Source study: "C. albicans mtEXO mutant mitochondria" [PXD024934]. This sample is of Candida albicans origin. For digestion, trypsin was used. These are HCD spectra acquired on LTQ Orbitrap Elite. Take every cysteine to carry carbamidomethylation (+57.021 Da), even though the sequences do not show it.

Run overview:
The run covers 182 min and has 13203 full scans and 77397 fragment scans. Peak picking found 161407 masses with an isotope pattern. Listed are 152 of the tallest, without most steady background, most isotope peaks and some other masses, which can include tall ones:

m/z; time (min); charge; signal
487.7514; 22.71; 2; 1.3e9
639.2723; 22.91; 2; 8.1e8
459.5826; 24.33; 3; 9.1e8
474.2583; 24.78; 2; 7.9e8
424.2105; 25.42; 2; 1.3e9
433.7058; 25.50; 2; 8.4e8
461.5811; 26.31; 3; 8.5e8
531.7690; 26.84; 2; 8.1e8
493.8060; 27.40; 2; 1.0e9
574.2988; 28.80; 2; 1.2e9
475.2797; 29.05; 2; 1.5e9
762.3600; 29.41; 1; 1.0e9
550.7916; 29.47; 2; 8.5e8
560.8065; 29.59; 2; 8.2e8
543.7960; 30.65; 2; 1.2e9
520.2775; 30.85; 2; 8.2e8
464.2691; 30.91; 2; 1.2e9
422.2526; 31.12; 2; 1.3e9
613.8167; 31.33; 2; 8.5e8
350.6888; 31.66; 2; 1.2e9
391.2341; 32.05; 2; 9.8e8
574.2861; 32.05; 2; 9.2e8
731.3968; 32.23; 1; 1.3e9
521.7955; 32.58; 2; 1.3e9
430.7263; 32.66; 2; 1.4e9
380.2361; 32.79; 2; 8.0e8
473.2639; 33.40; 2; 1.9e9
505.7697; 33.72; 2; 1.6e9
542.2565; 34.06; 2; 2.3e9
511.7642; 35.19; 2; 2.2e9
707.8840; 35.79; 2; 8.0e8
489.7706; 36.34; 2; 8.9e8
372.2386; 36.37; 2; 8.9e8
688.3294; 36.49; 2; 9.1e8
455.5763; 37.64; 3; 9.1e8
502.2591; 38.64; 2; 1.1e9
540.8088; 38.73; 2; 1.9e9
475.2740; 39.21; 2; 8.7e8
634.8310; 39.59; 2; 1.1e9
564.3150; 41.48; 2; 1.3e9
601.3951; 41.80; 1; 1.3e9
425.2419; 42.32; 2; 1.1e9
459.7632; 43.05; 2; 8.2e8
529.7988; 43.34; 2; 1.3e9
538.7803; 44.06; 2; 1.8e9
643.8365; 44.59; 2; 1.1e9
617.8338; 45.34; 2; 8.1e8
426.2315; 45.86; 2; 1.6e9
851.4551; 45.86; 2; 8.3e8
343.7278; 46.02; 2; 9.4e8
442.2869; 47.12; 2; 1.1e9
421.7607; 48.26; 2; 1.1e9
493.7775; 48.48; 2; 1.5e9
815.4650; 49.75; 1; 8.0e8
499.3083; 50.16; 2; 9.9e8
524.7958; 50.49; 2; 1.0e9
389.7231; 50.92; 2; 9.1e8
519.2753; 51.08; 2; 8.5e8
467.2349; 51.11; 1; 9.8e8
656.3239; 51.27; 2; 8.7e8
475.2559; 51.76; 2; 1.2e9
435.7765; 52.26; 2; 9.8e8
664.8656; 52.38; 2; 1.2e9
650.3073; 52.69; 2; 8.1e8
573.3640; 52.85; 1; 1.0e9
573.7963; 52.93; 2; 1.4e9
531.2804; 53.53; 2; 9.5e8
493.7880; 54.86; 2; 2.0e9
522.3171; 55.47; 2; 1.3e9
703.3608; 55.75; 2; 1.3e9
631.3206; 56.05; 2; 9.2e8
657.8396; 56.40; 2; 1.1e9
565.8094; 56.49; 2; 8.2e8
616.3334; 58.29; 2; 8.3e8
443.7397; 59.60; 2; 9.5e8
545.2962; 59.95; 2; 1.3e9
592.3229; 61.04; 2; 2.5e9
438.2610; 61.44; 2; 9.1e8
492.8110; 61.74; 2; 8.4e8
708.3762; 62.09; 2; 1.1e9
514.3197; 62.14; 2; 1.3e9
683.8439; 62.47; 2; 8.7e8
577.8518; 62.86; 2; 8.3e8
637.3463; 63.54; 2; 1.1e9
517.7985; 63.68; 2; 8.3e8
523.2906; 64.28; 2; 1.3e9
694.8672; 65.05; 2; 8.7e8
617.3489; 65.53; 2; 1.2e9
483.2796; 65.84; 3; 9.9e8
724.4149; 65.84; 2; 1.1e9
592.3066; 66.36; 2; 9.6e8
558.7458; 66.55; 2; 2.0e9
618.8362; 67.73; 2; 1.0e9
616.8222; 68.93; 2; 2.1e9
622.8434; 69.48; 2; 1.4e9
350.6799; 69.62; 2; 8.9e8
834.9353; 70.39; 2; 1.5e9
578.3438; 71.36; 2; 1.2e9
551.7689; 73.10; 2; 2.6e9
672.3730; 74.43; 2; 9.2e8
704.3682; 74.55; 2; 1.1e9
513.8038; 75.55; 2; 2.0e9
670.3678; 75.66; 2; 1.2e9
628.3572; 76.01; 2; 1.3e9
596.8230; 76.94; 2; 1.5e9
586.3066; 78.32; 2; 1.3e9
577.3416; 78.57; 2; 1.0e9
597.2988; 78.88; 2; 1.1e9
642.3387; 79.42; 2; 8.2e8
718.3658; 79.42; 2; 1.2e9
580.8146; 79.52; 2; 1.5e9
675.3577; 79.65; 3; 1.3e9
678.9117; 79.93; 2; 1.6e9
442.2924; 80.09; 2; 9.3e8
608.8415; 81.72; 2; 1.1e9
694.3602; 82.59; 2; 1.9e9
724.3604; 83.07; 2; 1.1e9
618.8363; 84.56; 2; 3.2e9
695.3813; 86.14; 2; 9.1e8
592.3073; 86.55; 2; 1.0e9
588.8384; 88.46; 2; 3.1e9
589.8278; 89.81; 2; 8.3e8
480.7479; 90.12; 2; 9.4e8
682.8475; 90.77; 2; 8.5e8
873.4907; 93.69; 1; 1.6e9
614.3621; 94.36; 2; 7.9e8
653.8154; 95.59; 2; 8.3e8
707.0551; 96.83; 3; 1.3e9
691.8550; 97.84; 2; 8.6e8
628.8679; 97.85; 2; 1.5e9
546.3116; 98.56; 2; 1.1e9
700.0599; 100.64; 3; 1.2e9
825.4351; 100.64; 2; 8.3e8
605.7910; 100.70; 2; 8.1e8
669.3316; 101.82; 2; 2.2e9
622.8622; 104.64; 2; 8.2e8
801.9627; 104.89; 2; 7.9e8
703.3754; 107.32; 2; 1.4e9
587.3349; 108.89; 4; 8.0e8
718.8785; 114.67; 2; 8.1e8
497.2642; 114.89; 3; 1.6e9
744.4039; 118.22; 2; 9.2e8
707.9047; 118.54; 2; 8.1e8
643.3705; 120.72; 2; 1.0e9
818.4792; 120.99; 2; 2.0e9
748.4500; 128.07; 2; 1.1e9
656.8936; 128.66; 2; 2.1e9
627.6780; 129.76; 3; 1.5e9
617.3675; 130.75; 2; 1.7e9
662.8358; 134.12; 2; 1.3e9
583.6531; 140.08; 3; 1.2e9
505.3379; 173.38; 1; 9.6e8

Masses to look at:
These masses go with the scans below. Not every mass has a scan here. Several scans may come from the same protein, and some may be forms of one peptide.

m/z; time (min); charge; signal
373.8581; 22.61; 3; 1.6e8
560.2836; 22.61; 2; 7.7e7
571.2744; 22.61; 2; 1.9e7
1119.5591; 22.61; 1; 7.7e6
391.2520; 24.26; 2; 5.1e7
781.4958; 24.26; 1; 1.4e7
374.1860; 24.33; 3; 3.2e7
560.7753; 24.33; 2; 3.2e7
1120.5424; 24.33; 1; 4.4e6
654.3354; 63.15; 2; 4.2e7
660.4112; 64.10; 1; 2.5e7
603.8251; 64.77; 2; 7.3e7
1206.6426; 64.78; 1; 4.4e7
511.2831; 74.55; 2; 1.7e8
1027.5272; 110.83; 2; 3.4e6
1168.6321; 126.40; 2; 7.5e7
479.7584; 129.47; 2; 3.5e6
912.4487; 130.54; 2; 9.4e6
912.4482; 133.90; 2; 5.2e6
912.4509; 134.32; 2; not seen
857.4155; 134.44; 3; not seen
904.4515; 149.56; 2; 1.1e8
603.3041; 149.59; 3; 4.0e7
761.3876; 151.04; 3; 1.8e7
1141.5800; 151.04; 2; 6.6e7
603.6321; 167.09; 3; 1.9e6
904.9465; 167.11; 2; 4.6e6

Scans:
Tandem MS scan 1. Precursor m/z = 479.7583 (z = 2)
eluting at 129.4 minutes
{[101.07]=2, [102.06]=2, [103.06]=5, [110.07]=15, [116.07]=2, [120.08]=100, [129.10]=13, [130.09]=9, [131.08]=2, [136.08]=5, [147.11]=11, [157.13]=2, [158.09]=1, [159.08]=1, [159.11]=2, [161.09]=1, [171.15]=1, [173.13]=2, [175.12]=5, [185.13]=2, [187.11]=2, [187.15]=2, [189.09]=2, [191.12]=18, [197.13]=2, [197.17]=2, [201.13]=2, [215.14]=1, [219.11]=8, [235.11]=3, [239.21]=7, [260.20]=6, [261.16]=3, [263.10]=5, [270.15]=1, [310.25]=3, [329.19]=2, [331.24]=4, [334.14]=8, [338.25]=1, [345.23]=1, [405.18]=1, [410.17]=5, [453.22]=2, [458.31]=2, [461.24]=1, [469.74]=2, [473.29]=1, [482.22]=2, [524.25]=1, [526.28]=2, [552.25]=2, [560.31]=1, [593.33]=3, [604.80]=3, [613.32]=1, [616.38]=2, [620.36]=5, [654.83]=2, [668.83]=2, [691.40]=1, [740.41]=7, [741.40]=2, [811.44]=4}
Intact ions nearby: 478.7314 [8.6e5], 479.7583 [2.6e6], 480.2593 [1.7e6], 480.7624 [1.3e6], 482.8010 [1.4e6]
Proposed peptide: FAFDFALK, 99%
From: Isocitrate dehydrogenase [NAD] subunit 1, mitochondrial (IDH1, A0A1D8PEM5)
Fragment matches: 120.08 immonium F, 129.10 y1-H2O, 130.09 y1-NH3, 147.11 y1, 157.13 int. AL-CO, 185.13 int. AL, 191.12 a2, 219.11 b2, 235.11 int. FD-CO, 260.20 y2, 263.10 int. FD, 331.24 y3, 334.14 int. AFD, 410.17 int. FDF, 593.33 y5, 740.41 y6, 811.44 y7

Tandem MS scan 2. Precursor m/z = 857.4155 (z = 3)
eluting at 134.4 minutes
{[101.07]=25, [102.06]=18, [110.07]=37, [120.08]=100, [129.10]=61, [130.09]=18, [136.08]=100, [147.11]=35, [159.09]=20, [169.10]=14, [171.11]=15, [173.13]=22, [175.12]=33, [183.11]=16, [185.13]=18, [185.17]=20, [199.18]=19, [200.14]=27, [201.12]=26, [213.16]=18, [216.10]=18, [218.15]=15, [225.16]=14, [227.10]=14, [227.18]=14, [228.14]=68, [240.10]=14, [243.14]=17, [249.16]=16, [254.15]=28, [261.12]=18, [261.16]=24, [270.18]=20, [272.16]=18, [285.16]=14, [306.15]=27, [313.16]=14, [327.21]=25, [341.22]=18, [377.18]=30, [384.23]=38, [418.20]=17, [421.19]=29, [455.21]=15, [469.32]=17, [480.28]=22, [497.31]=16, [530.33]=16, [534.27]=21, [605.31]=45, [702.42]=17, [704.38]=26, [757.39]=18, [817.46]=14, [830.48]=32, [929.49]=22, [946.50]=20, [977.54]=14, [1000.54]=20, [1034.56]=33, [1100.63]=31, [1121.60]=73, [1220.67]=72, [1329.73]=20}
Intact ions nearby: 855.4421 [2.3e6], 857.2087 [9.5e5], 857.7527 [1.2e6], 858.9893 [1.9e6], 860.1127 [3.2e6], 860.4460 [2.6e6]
Proposed peptide: unknown

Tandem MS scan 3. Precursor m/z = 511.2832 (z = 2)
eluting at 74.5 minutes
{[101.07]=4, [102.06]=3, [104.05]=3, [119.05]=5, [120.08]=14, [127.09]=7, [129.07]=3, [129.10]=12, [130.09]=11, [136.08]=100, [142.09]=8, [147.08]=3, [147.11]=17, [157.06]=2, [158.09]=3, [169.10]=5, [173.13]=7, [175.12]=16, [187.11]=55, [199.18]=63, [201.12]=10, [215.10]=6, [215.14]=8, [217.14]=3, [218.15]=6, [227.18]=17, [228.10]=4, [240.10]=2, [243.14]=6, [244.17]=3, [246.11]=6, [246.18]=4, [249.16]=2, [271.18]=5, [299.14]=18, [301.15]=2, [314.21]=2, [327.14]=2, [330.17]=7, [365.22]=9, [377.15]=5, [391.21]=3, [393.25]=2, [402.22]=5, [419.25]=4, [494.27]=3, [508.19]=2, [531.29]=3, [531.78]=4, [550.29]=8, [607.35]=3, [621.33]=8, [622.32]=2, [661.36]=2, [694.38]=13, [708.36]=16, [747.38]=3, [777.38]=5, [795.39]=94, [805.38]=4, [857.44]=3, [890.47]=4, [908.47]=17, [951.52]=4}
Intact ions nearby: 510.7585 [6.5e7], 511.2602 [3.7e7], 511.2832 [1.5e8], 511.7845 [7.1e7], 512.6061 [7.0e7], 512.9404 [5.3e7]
Proposed peptide: ILSSAMMLR, 99%
From: Isocitrate dehydrogenase [NAD] subunit 1, mitochondrial (IDH1, A0A1D8PEM5)
Fragment matches: 104.05 immonium M, 158.09 y1-NH3, 175.12 y1, 199.18 a2, 227.18 b2, 228.10 int. SSA-H2O, 246.11 int. SSA, 271.18 y2-NH3, 314.21 b3, 377.15 int. SSAM, 402.22 y3-NH3, 419.25 y3, 550.29 y4, 621.33 y5, 708.36 y6, 777.38 y7-H2O, 795.39 y7, 890.47 y8-H2O, 908.47 y8

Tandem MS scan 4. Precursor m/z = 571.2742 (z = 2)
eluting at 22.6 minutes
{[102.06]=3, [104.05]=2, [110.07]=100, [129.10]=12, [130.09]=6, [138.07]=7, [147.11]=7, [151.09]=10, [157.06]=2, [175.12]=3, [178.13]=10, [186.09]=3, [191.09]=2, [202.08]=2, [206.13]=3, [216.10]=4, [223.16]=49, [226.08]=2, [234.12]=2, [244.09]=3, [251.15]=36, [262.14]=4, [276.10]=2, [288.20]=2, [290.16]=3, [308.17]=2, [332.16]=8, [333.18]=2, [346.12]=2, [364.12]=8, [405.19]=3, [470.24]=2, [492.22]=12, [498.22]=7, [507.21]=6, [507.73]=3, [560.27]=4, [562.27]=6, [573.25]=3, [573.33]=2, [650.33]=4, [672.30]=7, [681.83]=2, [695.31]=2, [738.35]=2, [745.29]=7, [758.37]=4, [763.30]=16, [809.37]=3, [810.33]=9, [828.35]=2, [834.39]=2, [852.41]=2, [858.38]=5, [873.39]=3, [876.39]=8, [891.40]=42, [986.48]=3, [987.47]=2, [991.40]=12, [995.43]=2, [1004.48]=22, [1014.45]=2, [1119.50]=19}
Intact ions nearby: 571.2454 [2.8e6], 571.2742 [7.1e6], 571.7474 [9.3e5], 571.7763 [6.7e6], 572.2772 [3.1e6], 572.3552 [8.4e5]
Proposed peptide: HLGLNDHADK with a sodium ion in place of a proton (+21.982 Da); the site is not settled, 90%
From: Isocitrate dehydrogenase [NAD] subunit 1, mitochondrial (IDH1, A0A1D8PEM5)
Fragment matches: 110.07 immonium H, 129.10 y1-H2O, 130.09 y1-NH3, 147.11 y1, 223.16 a2, 251.15 b2, 262.14 y2, 290.16 b3-H2O, 308.17 b3, 333.18 y3, 346.12 int. D[Cation:Na]HA, 405.19 b7^2, 470.24 y4, 498.22 b9^2, 562.27 precursor-H2O^2, 672.30 b6, 809.37 b7, 873.39 y8-H2O, 891.40 y8, 986.48 y9-H2O, 987.47 y9-NH3, 995.43 b9, 1004.48 y9

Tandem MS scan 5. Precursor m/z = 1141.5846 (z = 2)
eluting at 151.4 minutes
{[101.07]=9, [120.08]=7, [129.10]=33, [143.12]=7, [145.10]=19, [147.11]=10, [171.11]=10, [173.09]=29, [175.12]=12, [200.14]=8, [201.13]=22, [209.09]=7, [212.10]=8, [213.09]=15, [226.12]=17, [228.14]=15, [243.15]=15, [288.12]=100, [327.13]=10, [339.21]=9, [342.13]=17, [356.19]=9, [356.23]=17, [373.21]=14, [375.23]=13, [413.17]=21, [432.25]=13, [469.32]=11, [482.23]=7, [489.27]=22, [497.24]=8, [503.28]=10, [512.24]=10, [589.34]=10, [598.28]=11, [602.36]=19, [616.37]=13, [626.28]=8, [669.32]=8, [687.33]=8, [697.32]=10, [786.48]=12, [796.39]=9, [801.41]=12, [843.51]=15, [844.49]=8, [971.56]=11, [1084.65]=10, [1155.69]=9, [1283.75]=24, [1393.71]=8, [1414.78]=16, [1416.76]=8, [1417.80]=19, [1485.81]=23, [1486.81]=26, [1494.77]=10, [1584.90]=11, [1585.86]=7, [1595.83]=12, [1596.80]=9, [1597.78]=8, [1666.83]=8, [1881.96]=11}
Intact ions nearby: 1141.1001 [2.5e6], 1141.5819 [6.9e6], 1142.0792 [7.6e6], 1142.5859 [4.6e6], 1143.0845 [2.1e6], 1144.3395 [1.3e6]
Proposed peptide: TADIGGTATTTEFTEAIINKLD, 99%
From: Isocitrate dehydrogenase [NAD] subunit 1, mitochondrial (IDH1, A0A1D8PEM5)
Fragment matches: 120.08 immonium F, 145.10 a2, 173.09 b2, 228.14 int. IGG, 288.12 b3, 356.23 int. INK, 375.23 y3, 469.32 int. IINK, 489.27 y4, 497.24 b6-H2O, 598.28 b7-H2O, 602.36 y5, 669.32 b8-H2O, 687.33 b8, 786.48 y7, 1393.71 y12, 1494.77 y13, 1595.83 y14, 1666.83 y15, 1881.96 y18

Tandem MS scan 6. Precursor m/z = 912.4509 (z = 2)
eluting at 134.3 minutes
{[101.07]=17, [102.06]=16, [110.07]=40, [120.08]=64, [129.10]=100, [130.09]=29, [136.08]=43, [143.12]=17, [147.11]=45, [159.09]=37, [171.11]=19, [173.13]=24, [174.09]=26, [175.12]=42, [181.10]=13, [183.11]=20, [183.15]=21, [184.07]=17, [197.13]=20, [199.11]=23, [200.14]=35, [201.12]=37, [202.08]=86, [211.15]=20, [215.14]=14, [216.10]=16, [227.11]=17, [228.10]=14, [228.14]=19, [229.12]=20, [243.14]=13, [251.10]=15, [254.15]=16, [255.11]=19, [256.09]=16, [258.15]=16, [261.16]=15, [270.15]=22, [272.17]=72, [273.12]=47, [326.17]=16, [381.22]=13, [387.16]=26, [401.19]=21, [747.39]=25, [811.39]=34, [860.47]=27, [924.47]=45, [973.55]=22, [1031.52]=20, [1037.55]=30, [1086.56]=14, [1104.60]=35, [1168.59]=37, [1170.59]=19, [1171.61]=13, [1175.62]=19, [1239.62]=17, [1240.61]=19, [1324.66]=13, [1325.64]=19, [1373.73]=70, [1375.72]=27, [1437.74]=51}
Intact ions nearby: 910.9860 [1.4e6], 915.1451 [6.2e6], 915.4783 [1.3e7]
Proposed peptide: NSANPTAMILSSAM[Oxidation]MLR, 55%; or NSANPTAMILSSAMM[Oxidation]LR, 45%
Localization is not certain.
From: Isocitrate dehydrogenase [NAD] subunit 1, mitochondrial (IDH1, A0A1D8PEM5)
Fragment matches (first sequence): 174.09 a2, 175.12 y1, 184.07 b2-H2O, 202.08 b2, 255.11 b3-H2O, 256.09 b3-NH3, 270.15 int. PTA, 273.12 b3, 387.16 b4, 401.19 int. PTAM, 811.39 y7, 860.47 y8-CH4SO, 924.47 y8, 973.55 y9-CH4SO, 1037.55 y9, 1104.60 y10-CH4SO, 1168.59 y10, 1239.62 y11, 1240.61 b13-H2O, 1373.73 y13-CH4SO, 1437.74 y13

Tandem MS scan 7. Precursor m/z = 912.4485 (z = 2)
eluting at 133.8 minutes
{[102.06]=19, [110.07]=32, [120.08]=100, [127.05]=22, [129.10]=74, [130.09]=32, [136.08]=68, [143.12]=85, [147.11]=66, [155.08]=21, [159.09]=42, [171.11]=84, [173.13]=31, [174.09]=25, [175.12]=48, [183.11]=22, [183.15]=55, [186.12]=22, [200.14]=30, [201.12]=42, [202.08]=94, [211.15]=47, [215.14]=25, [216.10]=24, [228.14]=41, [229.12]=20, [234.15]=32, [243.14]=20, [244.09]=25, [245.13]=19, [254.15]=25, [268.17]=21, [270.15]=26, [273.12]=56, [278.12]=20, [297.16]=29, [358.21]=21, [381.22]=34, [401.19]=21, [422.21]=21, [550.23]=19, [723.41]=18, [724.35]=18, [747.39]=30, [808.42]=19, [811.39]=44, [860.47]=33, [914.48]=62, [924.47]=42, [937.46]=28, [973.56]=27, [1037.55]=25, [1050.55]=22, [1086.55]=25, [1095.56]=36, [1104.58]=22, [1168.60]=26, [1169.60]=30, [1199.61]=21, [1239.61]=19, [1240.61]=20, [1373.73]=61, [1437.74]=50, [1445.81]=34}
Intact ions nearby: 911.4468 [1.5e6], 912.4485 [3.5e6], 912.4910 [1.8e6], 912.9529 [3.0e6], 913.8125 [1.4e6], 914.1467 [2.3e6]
Proposed peptide: NSANPTAMILSSAM[Oxidation]MLR, 55%; or NSANPTAMILSSAMM[Oxidation]LR, 45%
Localization is not certain.
From: Isocitrate dehydrogenase [NAD] subunit 1, mitochondrial (IDH1, A0A1D8PEM5)
Fragment matches (first sequence): 174.09 a2, 175.12 y1, 202.08 b2, 245.13 a3, 273.12 b3, 401.19 int. PTAM, 724.35 y6, 747.39 y7-CH4SO, 811.39 y7, 860.47 y8-CH4SO, 924.47 y8, 1037.55 y9, 1168.60 y10, 1169.60 y10+i, 1240.61 b13-H2O, 1373.73 y13-CH4SO, 1437.74 y13

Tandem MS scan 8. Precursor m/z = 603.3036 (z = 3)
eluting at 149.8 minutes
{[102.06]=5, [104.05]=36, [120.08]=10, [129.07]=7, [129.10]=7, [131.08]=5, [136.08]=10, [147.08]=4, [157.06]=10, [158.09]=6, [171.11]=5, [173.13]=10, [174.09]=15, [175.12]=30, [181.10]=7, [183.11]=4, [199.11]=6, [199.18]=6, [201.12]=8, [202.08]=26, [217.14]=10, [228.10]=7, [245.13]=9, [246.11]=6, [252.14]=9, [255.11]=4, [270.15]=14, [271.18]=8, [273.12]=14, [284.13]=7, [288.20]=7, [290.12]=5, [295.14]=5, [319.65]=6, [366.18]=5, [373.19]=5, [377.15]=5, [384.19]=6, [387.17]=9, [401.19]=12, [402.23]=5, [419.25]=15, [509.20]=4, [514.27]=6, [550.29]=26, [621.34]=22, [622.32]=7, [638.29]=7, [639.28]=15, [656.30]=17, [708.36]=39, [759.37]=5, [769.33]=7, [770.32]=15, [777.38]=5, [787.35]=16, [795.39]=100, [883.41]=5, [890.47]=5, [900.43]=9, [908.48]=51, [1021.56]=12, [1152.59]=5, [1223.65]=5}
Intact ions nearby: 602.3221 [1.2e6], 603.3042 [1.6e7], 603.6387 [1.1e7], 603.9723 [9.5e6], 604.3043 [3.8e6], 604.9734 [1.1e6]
Relative to scan 3, the neutral mass is about 786.34 Da heavier. Recurring here: scan 3's y1, y3, y4, y6, y7 and y8.
Proposed peptide: NSANPTAMILSSAMMLR, 99%
From: Isocitrate dehydrogenase [NAD] subunit 1, mitochondrial (IDH1, A0A1D8PEM5)
Fragment matches: 104.05 immonium M, 158.09 y1-NH3, 171.11 int. PT-CO, 173.13 int. LS-CO, 174.09 a2, 175.12 y1, 181.10 int. PT-H2O, 183.11 int. LS-H2O, 199.11 int. PT, 201.12 int. LS, 202.08 b2, 217.14 int. MI-CO, 228.10 int. SSA-H2O, 245.13 int. MI, 246.11 int. SSA, 252.14 int. PTA-H2O, 255.11 b3-H2O, 270.15 int. PTA, 271.18 y2-NH3, 273.12 b3, 288.20 y2, 290.12 int. SAM, 377.15 int. SSAM, 384.19 int. ANPT, 387.17 b4, 401.19 int. PTAM, 419.25 y3, 514.27 int. PTAMI, 550.29 y4, 638.29 b7-H2O, 639.28 b7-NH3, 656.30 b7, 708.36 y6, 769.33 b8-H2O, 770.32 b8-NH3, 777.38 y7-H2O, 787.35 b8, 795.39 y7, 883.41 b9-NH3, 890.47 y8-H2O, 900.43 b9, 908.48 y8, 1021.56 y9, 1152.59 y10, 1223.65 y11

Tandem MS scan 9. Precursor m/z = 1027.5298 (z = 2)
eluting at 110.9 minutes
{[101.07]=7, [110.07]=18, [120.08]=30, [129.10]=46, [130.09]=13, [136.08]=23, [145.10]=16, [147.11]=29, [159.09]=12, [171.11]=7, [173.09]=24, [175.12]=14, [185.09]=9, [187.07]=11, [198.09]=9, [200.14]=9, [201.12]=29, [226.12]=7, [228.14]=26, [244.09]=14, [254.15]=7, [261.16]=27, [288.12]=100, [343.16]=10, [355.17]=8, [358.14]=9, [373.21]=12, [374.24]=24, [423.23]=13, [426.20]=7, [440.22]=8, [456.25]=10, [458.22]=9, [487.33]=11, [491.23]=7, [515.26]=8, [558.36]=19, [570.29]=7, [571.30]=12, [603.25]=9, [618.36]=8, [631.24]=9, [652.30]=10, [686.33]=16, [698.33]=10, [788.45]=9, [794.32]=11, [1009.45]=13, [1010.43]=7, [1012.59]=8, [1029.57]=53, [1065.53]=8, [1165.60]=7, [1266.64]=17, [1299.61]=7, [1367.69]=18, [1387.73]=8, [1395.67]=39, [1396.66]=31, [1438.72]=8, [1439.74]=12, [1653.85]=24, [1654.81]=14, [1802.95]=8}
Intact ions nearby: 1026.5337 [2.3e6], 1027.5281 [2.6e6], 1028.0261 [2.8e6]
Against scan 5, the neutral mass is about 228.11 Da lighter. The peaks in common include scan 5's b2 and b3. Shifted by that mass: scan 5's y3 to 147.11 (y1 here), y4 to 261.16 (y2 here), y5 to 374.24 (y3 here), y7 to 558.36 (y5 here), y12 to 1165.60 (y10 here).
Proposed peptide: TADIGGTATTTEFTEAIINK, 90%
From: Isocitrate dehydrogenase [NAD] subunit 1, mitochondrial (IDH1, A0A1D8PEM5)
Fragment matches: 120.08 immonium F, 129.10 y1-H2O, 130.09 y1-NH3, 145.10 a2, 147.11 y1, 173.09 b2, 228.14 int. IGG, 261.16 y2, 288.12 b3, 343.16 int. DIGG, 374.24 y3, 440.22 b5-H2O, 458.22 b5, 487.33 y4, 515.26 b6, 558.36 y5, 788.45 y7, 1165.60 y10, 1266.64 y11, 1367.69 y12, 1438.72 y13, 1653.85 y16

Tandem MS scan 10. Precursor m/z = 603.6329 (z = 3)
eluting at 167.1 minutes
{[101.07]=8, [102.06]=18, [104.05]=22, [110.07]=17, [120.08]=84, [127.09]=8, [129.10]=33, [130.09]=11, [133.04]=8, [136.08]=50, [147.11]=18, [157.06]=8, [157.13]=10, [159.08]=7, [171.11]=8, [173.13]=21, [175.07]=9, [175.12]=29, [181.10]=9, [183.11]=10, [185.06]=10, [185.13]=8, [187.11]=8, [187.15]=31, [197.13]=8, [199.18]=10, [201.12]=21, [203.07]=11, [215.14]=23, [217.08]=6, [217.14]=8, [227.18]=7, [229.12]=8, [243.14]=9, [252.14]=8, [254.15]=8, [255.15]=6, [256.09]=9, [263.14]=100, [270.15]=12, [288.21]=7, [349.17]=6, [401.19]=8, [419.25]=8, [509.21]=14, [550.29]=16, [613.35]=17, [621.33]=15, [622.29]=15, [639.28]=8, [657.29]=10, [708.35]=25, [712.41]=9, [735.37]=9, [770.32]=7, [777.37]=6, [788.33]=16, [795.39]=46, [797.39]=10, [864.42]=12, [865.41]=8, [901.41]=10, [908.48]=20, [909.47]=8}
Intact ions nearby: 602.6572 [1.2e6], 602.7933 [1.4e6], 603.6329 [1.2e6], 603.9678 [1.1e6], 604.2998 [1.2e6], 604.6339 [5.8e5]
Compared with scan 8, this peptide measures about 0.99 Da heavier. Shared peaks include that scan's y1, y2, y3, y4, y6, y7 and y8. Shifted by that mass: that scan's b2 to 203.07, b7 to 657.29, b8 to 788.33, b9 to 901.41.
Proposed peptide: N[Deamidated]SANPTAMILSSAMMLR, 98%
From: Isocitrate dehydrogenase [NAD] subunit 1, mitochondrial (IDH1, A0A1D8PEM5)
Fragment matches: 104.05 immonium M, 175.07 a2, 175.12 y1, 185.06 b2-H2O, 203.07 b2, 252.14 int. PTA-H2O, 256.09 b3-H2O, 270.15 int. PTA, 288.21 y2, 401.19 int. PTAM, 419.25 y3, 550.29 y4, 621.33 y5, 639.28 b7-H2O, 657.29 b7, 708.35 y6, 770.32 b8-H2O, 777.37 y7-H2O, 788.33 b8, 795.39 y7, 901.41 b9, 908.48 y8

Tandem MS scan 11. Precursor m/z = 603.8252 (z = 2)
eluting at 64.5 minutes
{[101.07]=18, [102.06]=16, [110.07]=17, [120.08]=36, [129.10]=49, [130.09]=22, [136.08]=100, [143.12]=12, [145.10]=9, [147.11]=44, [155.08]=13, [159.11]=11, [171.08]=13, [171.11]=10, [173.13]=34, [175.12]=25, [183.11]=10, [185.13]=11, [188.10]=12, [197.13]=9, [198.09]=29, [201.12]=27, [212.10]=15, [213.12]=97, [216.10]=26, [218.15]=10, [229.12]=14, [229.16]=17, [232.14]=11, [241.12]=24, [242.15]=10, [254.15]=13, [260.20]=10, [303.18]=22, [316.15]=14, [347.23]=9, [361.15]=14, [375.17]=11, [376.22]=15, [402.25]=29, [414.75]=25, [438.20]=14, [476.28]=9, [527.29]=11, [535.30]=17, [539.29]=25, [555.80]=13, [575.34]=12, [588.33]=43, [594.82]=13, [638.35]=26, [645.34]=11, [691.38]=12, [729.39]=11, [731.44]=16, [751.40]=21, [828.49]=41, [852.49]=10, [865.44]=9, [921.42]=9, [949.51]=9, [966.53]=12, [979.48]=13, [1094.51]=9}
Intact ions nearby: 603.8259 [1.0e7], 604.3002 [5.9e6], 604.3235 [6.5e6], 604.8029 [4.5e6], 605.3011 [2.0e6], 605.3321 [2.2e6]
Proposed peptide: QSYPGVVESLK, 99%
From: Isocitrate dehydrogenase [NAD] subunit 1, mitochondrial (IDH1, A0A1D8PEM5)
Fragment matches: 101.07 a1, 102.06 immonium E, 129.10 y1-H2O, 130.09 y1-NH3, 136.08 immonium Y, 147.11 y1, 188.10 a2, 198.09 b2-H2O, 216.10 b2, 254.15 int. PGV, 260.20 y2, 316.15 int. VES, 347.23 y3, 361.15 b3-H2O, 414.75 y8^2, 476.28 y4, 575.34 y5, 594.82 precursor-H2O^2, 731.44 y7, 828.49 y8

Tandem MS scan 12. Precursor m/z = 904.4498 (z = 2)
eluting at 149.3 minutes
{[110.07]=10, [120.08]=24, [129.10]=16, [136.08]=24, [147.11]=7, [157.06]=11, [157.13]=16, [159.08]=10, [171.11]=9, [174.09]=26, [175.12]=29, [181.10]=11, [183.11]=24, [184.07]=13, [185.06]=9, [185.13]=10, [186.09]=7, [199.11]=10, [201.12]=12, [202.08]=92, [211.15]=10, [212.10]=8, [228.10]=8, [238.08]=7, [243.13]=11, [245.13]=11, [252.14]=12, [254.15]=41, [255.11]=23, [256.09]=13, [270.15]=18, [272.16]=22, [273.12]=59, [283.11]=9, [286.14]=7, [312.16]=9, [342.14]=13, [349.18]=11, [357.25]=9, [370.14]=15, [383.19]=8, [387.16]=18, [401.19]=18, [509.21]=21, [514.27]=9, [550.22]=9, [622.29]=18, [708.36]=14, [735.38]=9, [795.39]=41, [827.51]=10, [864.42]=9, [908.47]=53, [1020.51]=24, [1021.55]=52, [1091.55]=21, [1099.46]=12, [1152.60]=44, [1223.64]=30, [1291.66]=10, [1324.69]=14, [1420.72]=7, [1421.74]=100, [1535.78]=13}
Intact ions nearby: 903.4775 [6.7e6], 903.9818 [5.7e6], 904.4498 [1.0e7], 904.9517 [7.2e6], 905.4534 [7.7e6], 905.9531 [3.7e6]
The same neutral mass as scan 8, at another charge. Shared peaks include that scan's b3, b4, y1, y6, y7, y8, y10 and y11.
Proposed peptide: NSANPTAMILSSAMMLR, 99%
From: Isocitrate dehydrogenase [NAD] subunit 1, mitochondrial (IDH1, A0A1D8PEM5)
Fragment matches: 159.08 int. SA, 171.11 int. PT-CO, 174.09 a2, 175.12 y1, 181.10 int. PT-H2O, 183.11 int. LS-H2O, 184.07 b2-H2O, 185.06 b2-NH3, 186.09 int. AN, 199.11 int. PT, 201.12 int. LS, 202.08 b2, 212.10 int. NP, 245.13 a3, 252.14 int. PTA-H2O, 255.11 b3-H2O, 256.09 b3-NH3, 270.15 int. PTA, 273.12 b3, 370.14 b4-NH3, 387.16 b4, 401.19 int. PTAM, 514.27 int. PTAMI, 708.36 y6, 795.39 y7, 908.47 y8, 1152.60 y10, 1223.64 y11, 1324.69 y12, 1421.74 y13, 1535.78 y14

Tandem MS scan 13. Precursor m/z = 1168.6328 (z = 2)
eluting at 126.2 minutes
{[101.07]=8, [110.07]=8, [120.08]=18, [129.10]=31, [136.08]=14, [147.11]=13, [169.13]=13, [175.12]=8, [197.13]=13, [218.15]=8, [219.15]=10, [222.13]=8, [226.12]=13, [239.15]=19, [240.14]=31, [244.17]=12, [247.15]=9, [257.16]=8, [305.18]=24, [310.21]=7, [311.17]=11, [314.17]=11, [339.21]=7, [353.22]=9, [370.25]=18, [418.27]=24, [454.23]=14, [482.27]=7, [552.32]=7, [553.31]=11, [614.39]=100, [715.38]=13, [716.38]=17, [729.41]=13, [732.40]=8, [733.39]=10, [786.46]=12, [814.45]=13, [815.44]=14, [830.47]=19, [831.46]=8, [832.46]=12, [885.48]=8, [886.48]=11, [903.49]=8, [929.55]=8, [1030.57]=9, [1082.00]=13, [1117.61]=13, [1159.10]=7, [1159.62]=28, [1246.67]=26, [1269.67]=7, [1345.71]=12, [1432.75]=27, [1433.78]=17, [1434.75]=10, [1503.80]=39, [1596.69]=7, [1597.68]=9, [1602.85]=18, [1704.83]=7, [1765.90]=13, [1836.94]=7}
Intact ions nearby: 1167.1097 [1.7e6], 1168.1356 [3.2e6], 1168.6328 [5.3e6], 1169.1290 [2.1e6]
Proposed peptide: none found

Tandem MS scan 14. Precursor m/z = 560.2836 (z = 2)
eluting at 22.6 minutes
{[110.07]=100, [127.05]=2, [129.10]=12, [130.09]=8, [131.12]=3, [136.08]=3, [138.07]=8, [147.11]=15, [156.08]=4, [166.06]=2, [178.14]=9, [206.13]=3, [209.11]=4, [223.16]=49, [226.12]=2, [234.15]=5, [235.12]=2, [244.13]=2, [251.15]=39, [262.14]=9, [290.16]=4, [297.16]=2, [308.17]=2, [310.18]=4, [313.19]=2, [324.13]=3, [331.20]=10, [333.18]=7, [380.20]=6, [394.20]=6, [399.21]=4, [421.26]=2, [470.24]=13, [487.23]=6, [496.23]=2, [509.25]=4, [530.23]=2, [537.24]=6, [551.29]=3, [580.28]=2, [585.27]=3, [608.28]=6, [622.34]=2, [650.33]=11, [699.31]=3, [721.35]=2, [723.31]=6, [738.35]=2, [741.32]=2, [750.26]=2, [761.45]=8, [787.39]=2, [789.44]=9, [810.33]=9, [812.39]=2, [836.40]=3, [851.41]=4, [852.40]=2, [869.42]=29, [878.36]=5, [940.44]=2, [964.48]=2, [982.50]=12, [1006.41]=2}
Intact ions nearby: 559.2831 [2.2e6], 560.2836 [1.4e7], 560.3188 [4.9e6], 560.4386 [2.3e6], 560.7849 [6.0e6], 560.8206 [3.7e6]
Against scan 4, this peptide measures about 21.98 Da lighter. The peaks in common include scan 4's b2, b3, y1, y2, y3 and y4. Shifted by that mass, divided by the ion's charge: scan 4's b6 to 650.33, b7 to 787.39, b7^2 to 394.20, b9^2 to 487.23, y8 to 869.42.
Proposed peptide: HLGLNDHADK, 99%
From: Isocitrate dehydrogenase [NAD] subunit 1, mitochondrial (IDH1, A0A1D8PEM5)
Fragment matches: 110.07 immonium H, 129.10 y1-H2O, 130.09 y1-NH3, 147.11 y1, 209.11 int. HA, 223.16 a2, 244.13 y2-H2O, 251.15 b2, 262.14 y2, 290.16 b3-H2O, 308.17 b3, 324.13 int. DHA, 333.18 y3, 394.20 b7^2, 421.26 b4, 470.24 y4, 487.23 b9^2, 585.27 y5, 622.34 a6, 650.33 b6, 699.31 y6, 787.39 b7, 812.39 y7, 851.41 y8-H2O, 869.42 y8, 982.50 y9

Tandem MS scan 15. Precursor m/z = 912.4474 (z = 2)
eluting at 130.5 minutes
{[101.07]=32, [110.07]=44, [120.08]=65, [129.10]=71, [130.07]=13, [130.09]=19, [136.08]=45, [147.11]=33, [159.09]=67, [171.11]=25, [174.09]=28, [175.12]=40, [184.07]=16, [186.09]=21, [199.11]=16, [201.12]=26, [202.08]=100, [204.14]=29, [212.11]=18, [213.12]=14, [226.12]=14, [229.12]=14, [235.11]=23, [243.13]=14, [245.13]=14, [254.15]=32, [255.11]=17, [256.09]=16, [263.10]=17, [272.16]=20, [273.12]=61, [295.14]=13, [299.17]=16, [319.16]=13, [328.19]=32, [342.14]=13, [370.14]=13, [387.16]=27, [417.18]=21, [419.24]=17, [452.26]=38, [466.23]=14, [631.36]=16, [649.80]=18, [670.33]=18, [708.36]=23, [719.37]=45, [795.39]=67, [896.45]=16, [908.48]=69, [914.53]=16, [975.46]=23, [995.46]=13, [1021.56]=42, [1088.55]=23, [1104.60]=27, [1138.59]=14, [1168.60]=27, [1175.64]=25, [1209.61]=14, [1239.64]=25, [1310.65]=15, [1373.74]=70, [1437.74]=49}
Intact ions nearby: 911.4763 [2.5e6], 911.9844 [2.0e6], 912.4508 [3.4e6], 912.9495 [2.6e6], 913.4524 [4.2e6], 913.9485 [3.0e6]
Compared with scan 8, the neutral mass is about 15.99 Da heavier. Recurring here: scan 8's b2, b3, b4, y1, y6, y7, y8 and y9. Shifted by that mass: scan 8's y10 to 1168.60, y11 to 1239.64.
Proposed peptide: NSANPTAM[Oxidation]ILSSAMMLR, 99%
From: Isocitrate dehydrogenase [NAD] subunit 1, mitochondrial (IDH1, A0A1D8PEM5)
Fragment matches: 174.09 a2, 175.12 y1, 184.07 b2-H2O, 202.08 b2, 245.13 a3, 255.11 b3-H2O, 256.09 b3-NH3, 273.12 b3, 370.14 b4-NH3, 387.16 b4, 417.18 int. PTAM[Oxidation], 708.36 y6, 719.37 y13^2, 795.39 y7, 908.48 y8, 1021.56 y9, 1104.60 y10-CH4SO, 1168.60 y10, 1175.64 y11-CH4SO, 1239.64 y11, 1373.74 y13-CH4SO, 1437.74 y13

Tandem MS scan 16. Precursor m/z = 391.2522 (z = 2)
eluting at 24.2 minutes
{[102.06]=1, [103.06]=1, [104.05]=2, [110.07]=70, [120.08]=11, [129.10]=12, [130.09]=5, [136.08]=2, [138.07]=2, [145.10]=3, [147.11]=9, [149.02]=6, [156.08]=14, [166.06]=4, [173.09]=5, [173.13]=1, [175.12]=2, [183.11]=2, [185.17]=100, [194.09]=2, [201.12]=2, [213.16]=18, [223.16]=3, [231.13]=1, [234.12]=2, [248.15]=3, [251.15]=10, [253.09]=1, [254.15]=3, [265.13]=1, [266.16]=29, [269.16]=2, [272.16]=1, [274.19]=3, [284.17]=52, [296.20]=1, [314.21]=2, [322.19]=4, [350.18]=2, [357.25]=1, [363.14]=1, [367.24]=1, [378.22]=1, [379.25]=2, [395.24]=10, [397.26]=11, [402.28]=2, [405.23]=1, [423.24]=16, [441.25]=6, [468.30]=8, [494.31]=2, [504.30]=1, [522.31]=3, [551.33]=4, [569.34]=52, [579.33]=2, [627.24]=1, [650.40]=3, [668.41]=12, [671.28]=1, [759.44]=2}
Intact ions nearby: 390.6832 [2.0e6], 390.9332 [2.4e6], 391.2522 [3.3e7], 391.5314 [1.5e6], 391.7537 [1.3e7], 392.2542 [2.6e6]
Proposed peptide: LVTAIHK, 99%
From: Isocitrate dehydrogenase [NAD] subunit 1, mitochondrial (IDH1, A0A1D8PEM5)
Fragment matches: 110.07 immonium H, 129.10 y1-H2O, 130.09 y1-NH3, 145.10 int. TA-CO, 147.11 y1, 173.09 int. TA, 173.13 int. VT-CO, 183.11 int. VT-H2O, 185.17 a2, 201.12 int. VT, 213.16 b2, 223.16 int. IH-CO, 251.15 int. IH, 254.15 int. VTA-H2O, 266.16 y2-H2O, 272.16 int. VTA, 284.17 y2, 296.20 b3-H2O, 314.21 b3, 322.19 int. AIH, 367.24 b4-H2O, 397.26 y3, 423.24 int. TAIH, 468.30 y4, 551.33 y5-H2O, 569.34 y5, 650.40 y6-H2O, 668.41 y6

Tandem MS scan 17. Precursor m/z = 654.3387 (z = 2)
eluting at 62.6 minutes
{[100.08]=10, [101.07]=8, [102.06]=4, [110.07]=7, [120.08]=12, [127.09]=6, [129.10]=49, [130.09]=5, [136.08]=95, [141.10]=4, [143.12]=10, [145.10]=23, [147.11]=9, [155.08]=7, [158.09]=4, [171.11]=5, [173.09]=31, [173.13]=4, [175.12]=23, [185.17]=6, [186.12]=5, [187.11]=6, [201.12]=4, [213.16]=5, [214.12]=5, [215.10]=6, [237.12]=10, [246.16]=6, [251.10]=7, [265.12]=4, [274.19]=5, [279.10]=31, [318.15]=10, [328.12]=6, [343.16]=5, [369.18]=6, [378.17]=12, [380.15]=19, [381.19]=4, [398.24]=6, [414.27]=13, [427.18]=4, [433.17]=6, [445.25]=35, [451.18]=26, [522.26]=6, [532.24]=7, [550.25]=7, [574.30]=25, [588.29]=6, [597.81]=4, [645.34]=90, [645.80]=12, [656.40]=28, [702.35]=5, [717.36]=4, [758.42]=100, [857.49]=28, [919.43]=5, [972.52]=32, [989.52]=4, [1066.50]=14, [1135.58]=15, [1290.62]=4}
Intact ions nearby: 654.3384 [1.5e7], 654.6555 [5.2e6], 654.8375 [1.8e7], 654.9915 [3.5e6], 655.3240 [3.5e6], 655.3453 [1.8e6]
Proposed peptide: ATYDVIAEGNVR, 99%
From: Isocitrate dehydrogenase [NAD] subunit 1, mitochondrial (IDH1, A0A1D8PEM5)
Fragment matches: 102.06 immonium E, 136.08 immonium Y, 145.10 a2, 155.08 b2-H2O, 158.09 y1-NH3, 173.09 b2, 175.12 y1, 185.17 int. VI-CO, 186.12 int. NV-CO, 187.11 int. DV-CO, 213.16 int. VI, 214.12 int. NV, 215.10 int. DV, 237.12 int. TY-CO, 251.10 int. YD-CO, 265.12 int. TY, 274.19 y2, 279.10 int. YD, 318.15 b3-H2O, 378.17 int. YDV, 380.15 int. TYD, 433.17 b4-H2O, 445.25 y4, 451.18 b4, 522.26 a5, 532.24 b5-H2O, 550.25 b5, 574.30 y5, 645.34 y6, 758.42 y7, 857.49 y8, 972.52 y9, 1135.58 y10

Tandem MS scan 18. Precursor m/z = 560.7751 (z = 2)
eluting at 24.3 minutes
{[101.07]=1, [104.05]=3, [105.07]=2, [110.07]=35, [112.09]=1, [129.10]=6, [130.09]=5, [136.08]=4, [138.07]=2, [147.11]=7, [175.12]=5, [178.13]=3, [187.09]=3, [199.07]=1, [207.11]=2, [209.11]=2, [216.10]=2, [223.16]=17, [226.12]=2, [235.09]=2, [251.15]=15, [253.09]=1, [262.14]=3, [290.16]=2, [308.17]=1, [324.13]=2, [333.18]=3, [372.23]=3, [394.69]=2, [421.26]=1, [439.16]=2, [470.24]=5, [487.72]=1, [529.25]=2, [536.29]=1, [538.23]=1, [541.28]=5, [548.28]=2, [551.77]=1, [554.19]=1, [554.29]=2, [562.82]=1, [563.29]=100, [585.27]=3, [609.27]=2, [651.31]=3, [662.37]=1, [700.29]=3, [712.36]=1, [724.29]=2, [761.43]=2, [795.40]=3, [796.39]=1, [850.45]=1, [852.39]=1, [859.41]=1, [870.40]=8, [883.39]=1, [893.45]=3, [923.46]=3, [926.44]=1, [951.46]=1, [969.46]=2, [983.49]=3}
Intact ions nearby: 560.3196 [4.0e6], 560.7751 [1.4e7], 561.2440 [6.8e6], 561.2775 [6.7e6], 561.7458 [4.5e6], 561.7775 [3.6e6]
Compared with scan 14, the neutral mass is about 0.98 Da heavier. Shared peaks include that scan's b2, b3, b4, y1, y2, y3, y4 and y5. Moved by the same mass, divided by the ion's charge: scan 14's b6 to 651.31, b7^2 to 394.69, b9^2 to 487.72, y6 to 700.29, y8 to 870.40.
Proposed peptide: HLGLN[Deamidated]DHADK, 99%
From: Isocitrate dehydrogenase [NAD] subunit 1, mitochondrial (IDH1, A0A1D8PEM5)
Fragment matches: 110.07 immonium H, 129.10 y1-H2O, 130.09 y1-NH3, 147.11 y1, 223.16 a2, 251.15 b2, 262.14 y2, 290.16 b3-H2O, 308.17 b3, 324.13 int. DHA, 333.18 y3, 394.69 b7^2, 421.26 b4, 439.16 int. N[Deamidated]DHA, 470.24 y4, 487.72 b9^2, 536.29 b5, 551.77 precursor-H2O^2, 585.27 y5, 651.31 b6, 700.29 y6, 852.39 y8-H2O, 859.41 b8, 870.40 y8, 983.49 y9

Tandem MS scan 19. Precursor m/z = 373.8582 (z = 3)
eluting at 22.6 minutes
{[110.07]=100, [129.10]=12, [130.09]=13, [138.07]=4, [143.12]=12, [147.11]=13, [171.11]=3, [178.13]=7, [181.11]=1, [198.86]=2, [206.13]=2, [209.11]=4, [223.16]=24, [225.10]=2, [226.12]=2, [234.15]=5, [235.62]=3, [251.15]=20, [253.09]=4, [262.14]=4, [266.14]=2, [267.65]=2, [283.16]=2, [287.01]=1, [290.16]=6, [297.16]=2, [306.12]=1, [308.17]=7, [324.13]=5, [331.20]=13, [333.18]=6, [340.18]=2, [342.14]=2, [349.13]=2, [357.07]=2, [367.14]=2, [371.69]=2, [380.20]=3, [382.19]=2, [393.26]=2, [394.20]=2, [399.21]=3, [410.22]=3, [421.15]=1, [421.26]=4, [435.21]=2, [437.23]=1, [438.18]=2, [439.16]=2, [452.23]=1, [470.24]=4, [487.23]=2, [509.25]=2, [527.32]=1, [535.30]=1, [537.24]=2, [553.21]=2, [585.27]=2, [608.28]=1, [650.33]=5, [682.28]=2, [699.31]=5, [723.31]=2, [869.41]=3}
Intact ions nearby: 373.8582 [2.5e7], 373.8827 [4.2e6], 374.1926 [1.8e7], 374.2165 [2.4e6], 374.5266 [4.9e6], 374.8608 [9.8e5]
The same neutral mass as scan 14, at another charge and at about the same time. Shared peaks include scan 14's b9^2, y1, y2, y3, y4, y5, y6 and y8.
Proposed peptide: HLGLNDHADK, 99%
From: Isocitrate dehydrogenase [NAD] subunit 1, mitochondrial (IDH1, A0A1D8PEM5)
Fragment matches: 110.07 immonium H, 129.10 y1-H2O, 130.09 y1-NH3, 143.12 int. LG-CO, 147.11 y1, 171.11 int. LG, 181.11 int. HA-CO, 209.11 int. HA, 223.16 a2, 225.10 int. DH-CO, 235.62 y4^2, 251.15 b2, 253.09 int. DH, 262.14 y2, 290.16 b3-H2O, 308.17 b3, 324.13 int. DHA, 333.18 y3, 367.14 int. NDH, 393.26 a4, 394.20 b7^2, 421.26 b4, 435.21 y8^2, 438.18 int. NDHA, 439.16 int. DHAD, 452.23 y4-H2O, 470.24 y4, 487.23 b9^2, 535.30 b5, 585.27 y5, 650.33 b6, 682.28 y6-NH3, 699.31 y6, 869.41 y8

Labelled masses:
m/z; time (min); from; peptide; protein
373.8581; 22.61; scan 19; HLGLNDHADK; IDH1
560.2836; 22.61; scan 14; HLGLNDHADK; IDH1
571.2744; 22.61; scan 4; HLGLNDHADK + a sodium ion in place of a proton (+21.982 Da) (site open); IDH1
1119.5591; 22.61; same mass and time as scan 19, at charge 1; HLGLNDHADK; IDH1
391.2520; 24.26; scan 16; LVTAIHK; IDH1
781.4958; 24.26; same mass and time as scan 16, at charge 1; LVTAIHK; IDH1
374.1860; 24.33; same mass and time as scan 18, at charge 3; HLGLN[Deamidated]DHADK; IDH1
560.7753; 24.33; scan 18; HLGLN[Deamidated]DHADK; IDH1
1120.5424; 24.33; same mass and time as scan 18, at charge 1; HLGLN[Deamidated]DHADK; IDH1
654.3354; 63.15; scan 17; ATYDVIAEGNVR; IDH1
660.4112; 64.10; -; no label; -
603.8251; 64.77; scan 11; QSYPGVVESLK; IDH1
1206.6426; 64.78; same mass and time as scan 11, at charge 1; QSYPGVVESLK; IDH1
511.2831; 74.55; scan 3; ILSSAMMLR; IDH1
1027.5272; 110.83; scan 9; TADIGGTATTTEFTEAIINK; IDH1
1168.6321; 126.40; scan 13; no label; -
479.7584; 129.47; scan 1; FAFDFALK; IDH1
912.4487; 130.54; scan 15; NSANPTAM[Oxidation]ILSSAMMLR; IDH1
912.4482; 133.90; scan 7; NSANPTAMILSSAM[Oxidation]MLR (site uncertain); IDH1
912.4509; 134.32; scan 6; NSANPTAMILSSAM[Oxidation]MLR (site uncertain); IDH1
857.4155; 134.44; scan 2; no label; -
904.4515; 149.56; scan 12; NSANPTAMILSSAMMLR; IDH1
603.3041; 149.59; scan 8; NSANPTAMILSSAMMLR; IDH1
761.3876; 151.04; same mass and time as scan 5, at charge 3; TADIGGTATTTEFTEAIINKLD; IDH1
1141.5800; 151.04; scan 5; TADIGGTATTTEFTEAIINKLD; IDH1
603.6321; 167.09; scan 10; N[Deamidated]SANPTAMILSSAMMLR; IDH1
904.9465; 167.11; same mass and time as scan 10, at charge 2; N[Deamidated]SANPTAMILSSAMMLR; IDH1

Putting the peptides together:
- Scans 1, 3, 4, 5, 6, 7, 8, 9, 10, 11, 12, 14, 15, 16, 17, 18 and 19: 9 peptides of Isocitrate dehydrogenase [NAD] subunit 1, mitochondrial (IDH1, A0A1D8PEM5). These scans cover residues 160-170, 183-190, 195-201, 301-327 and 331-364 of its 364 residues.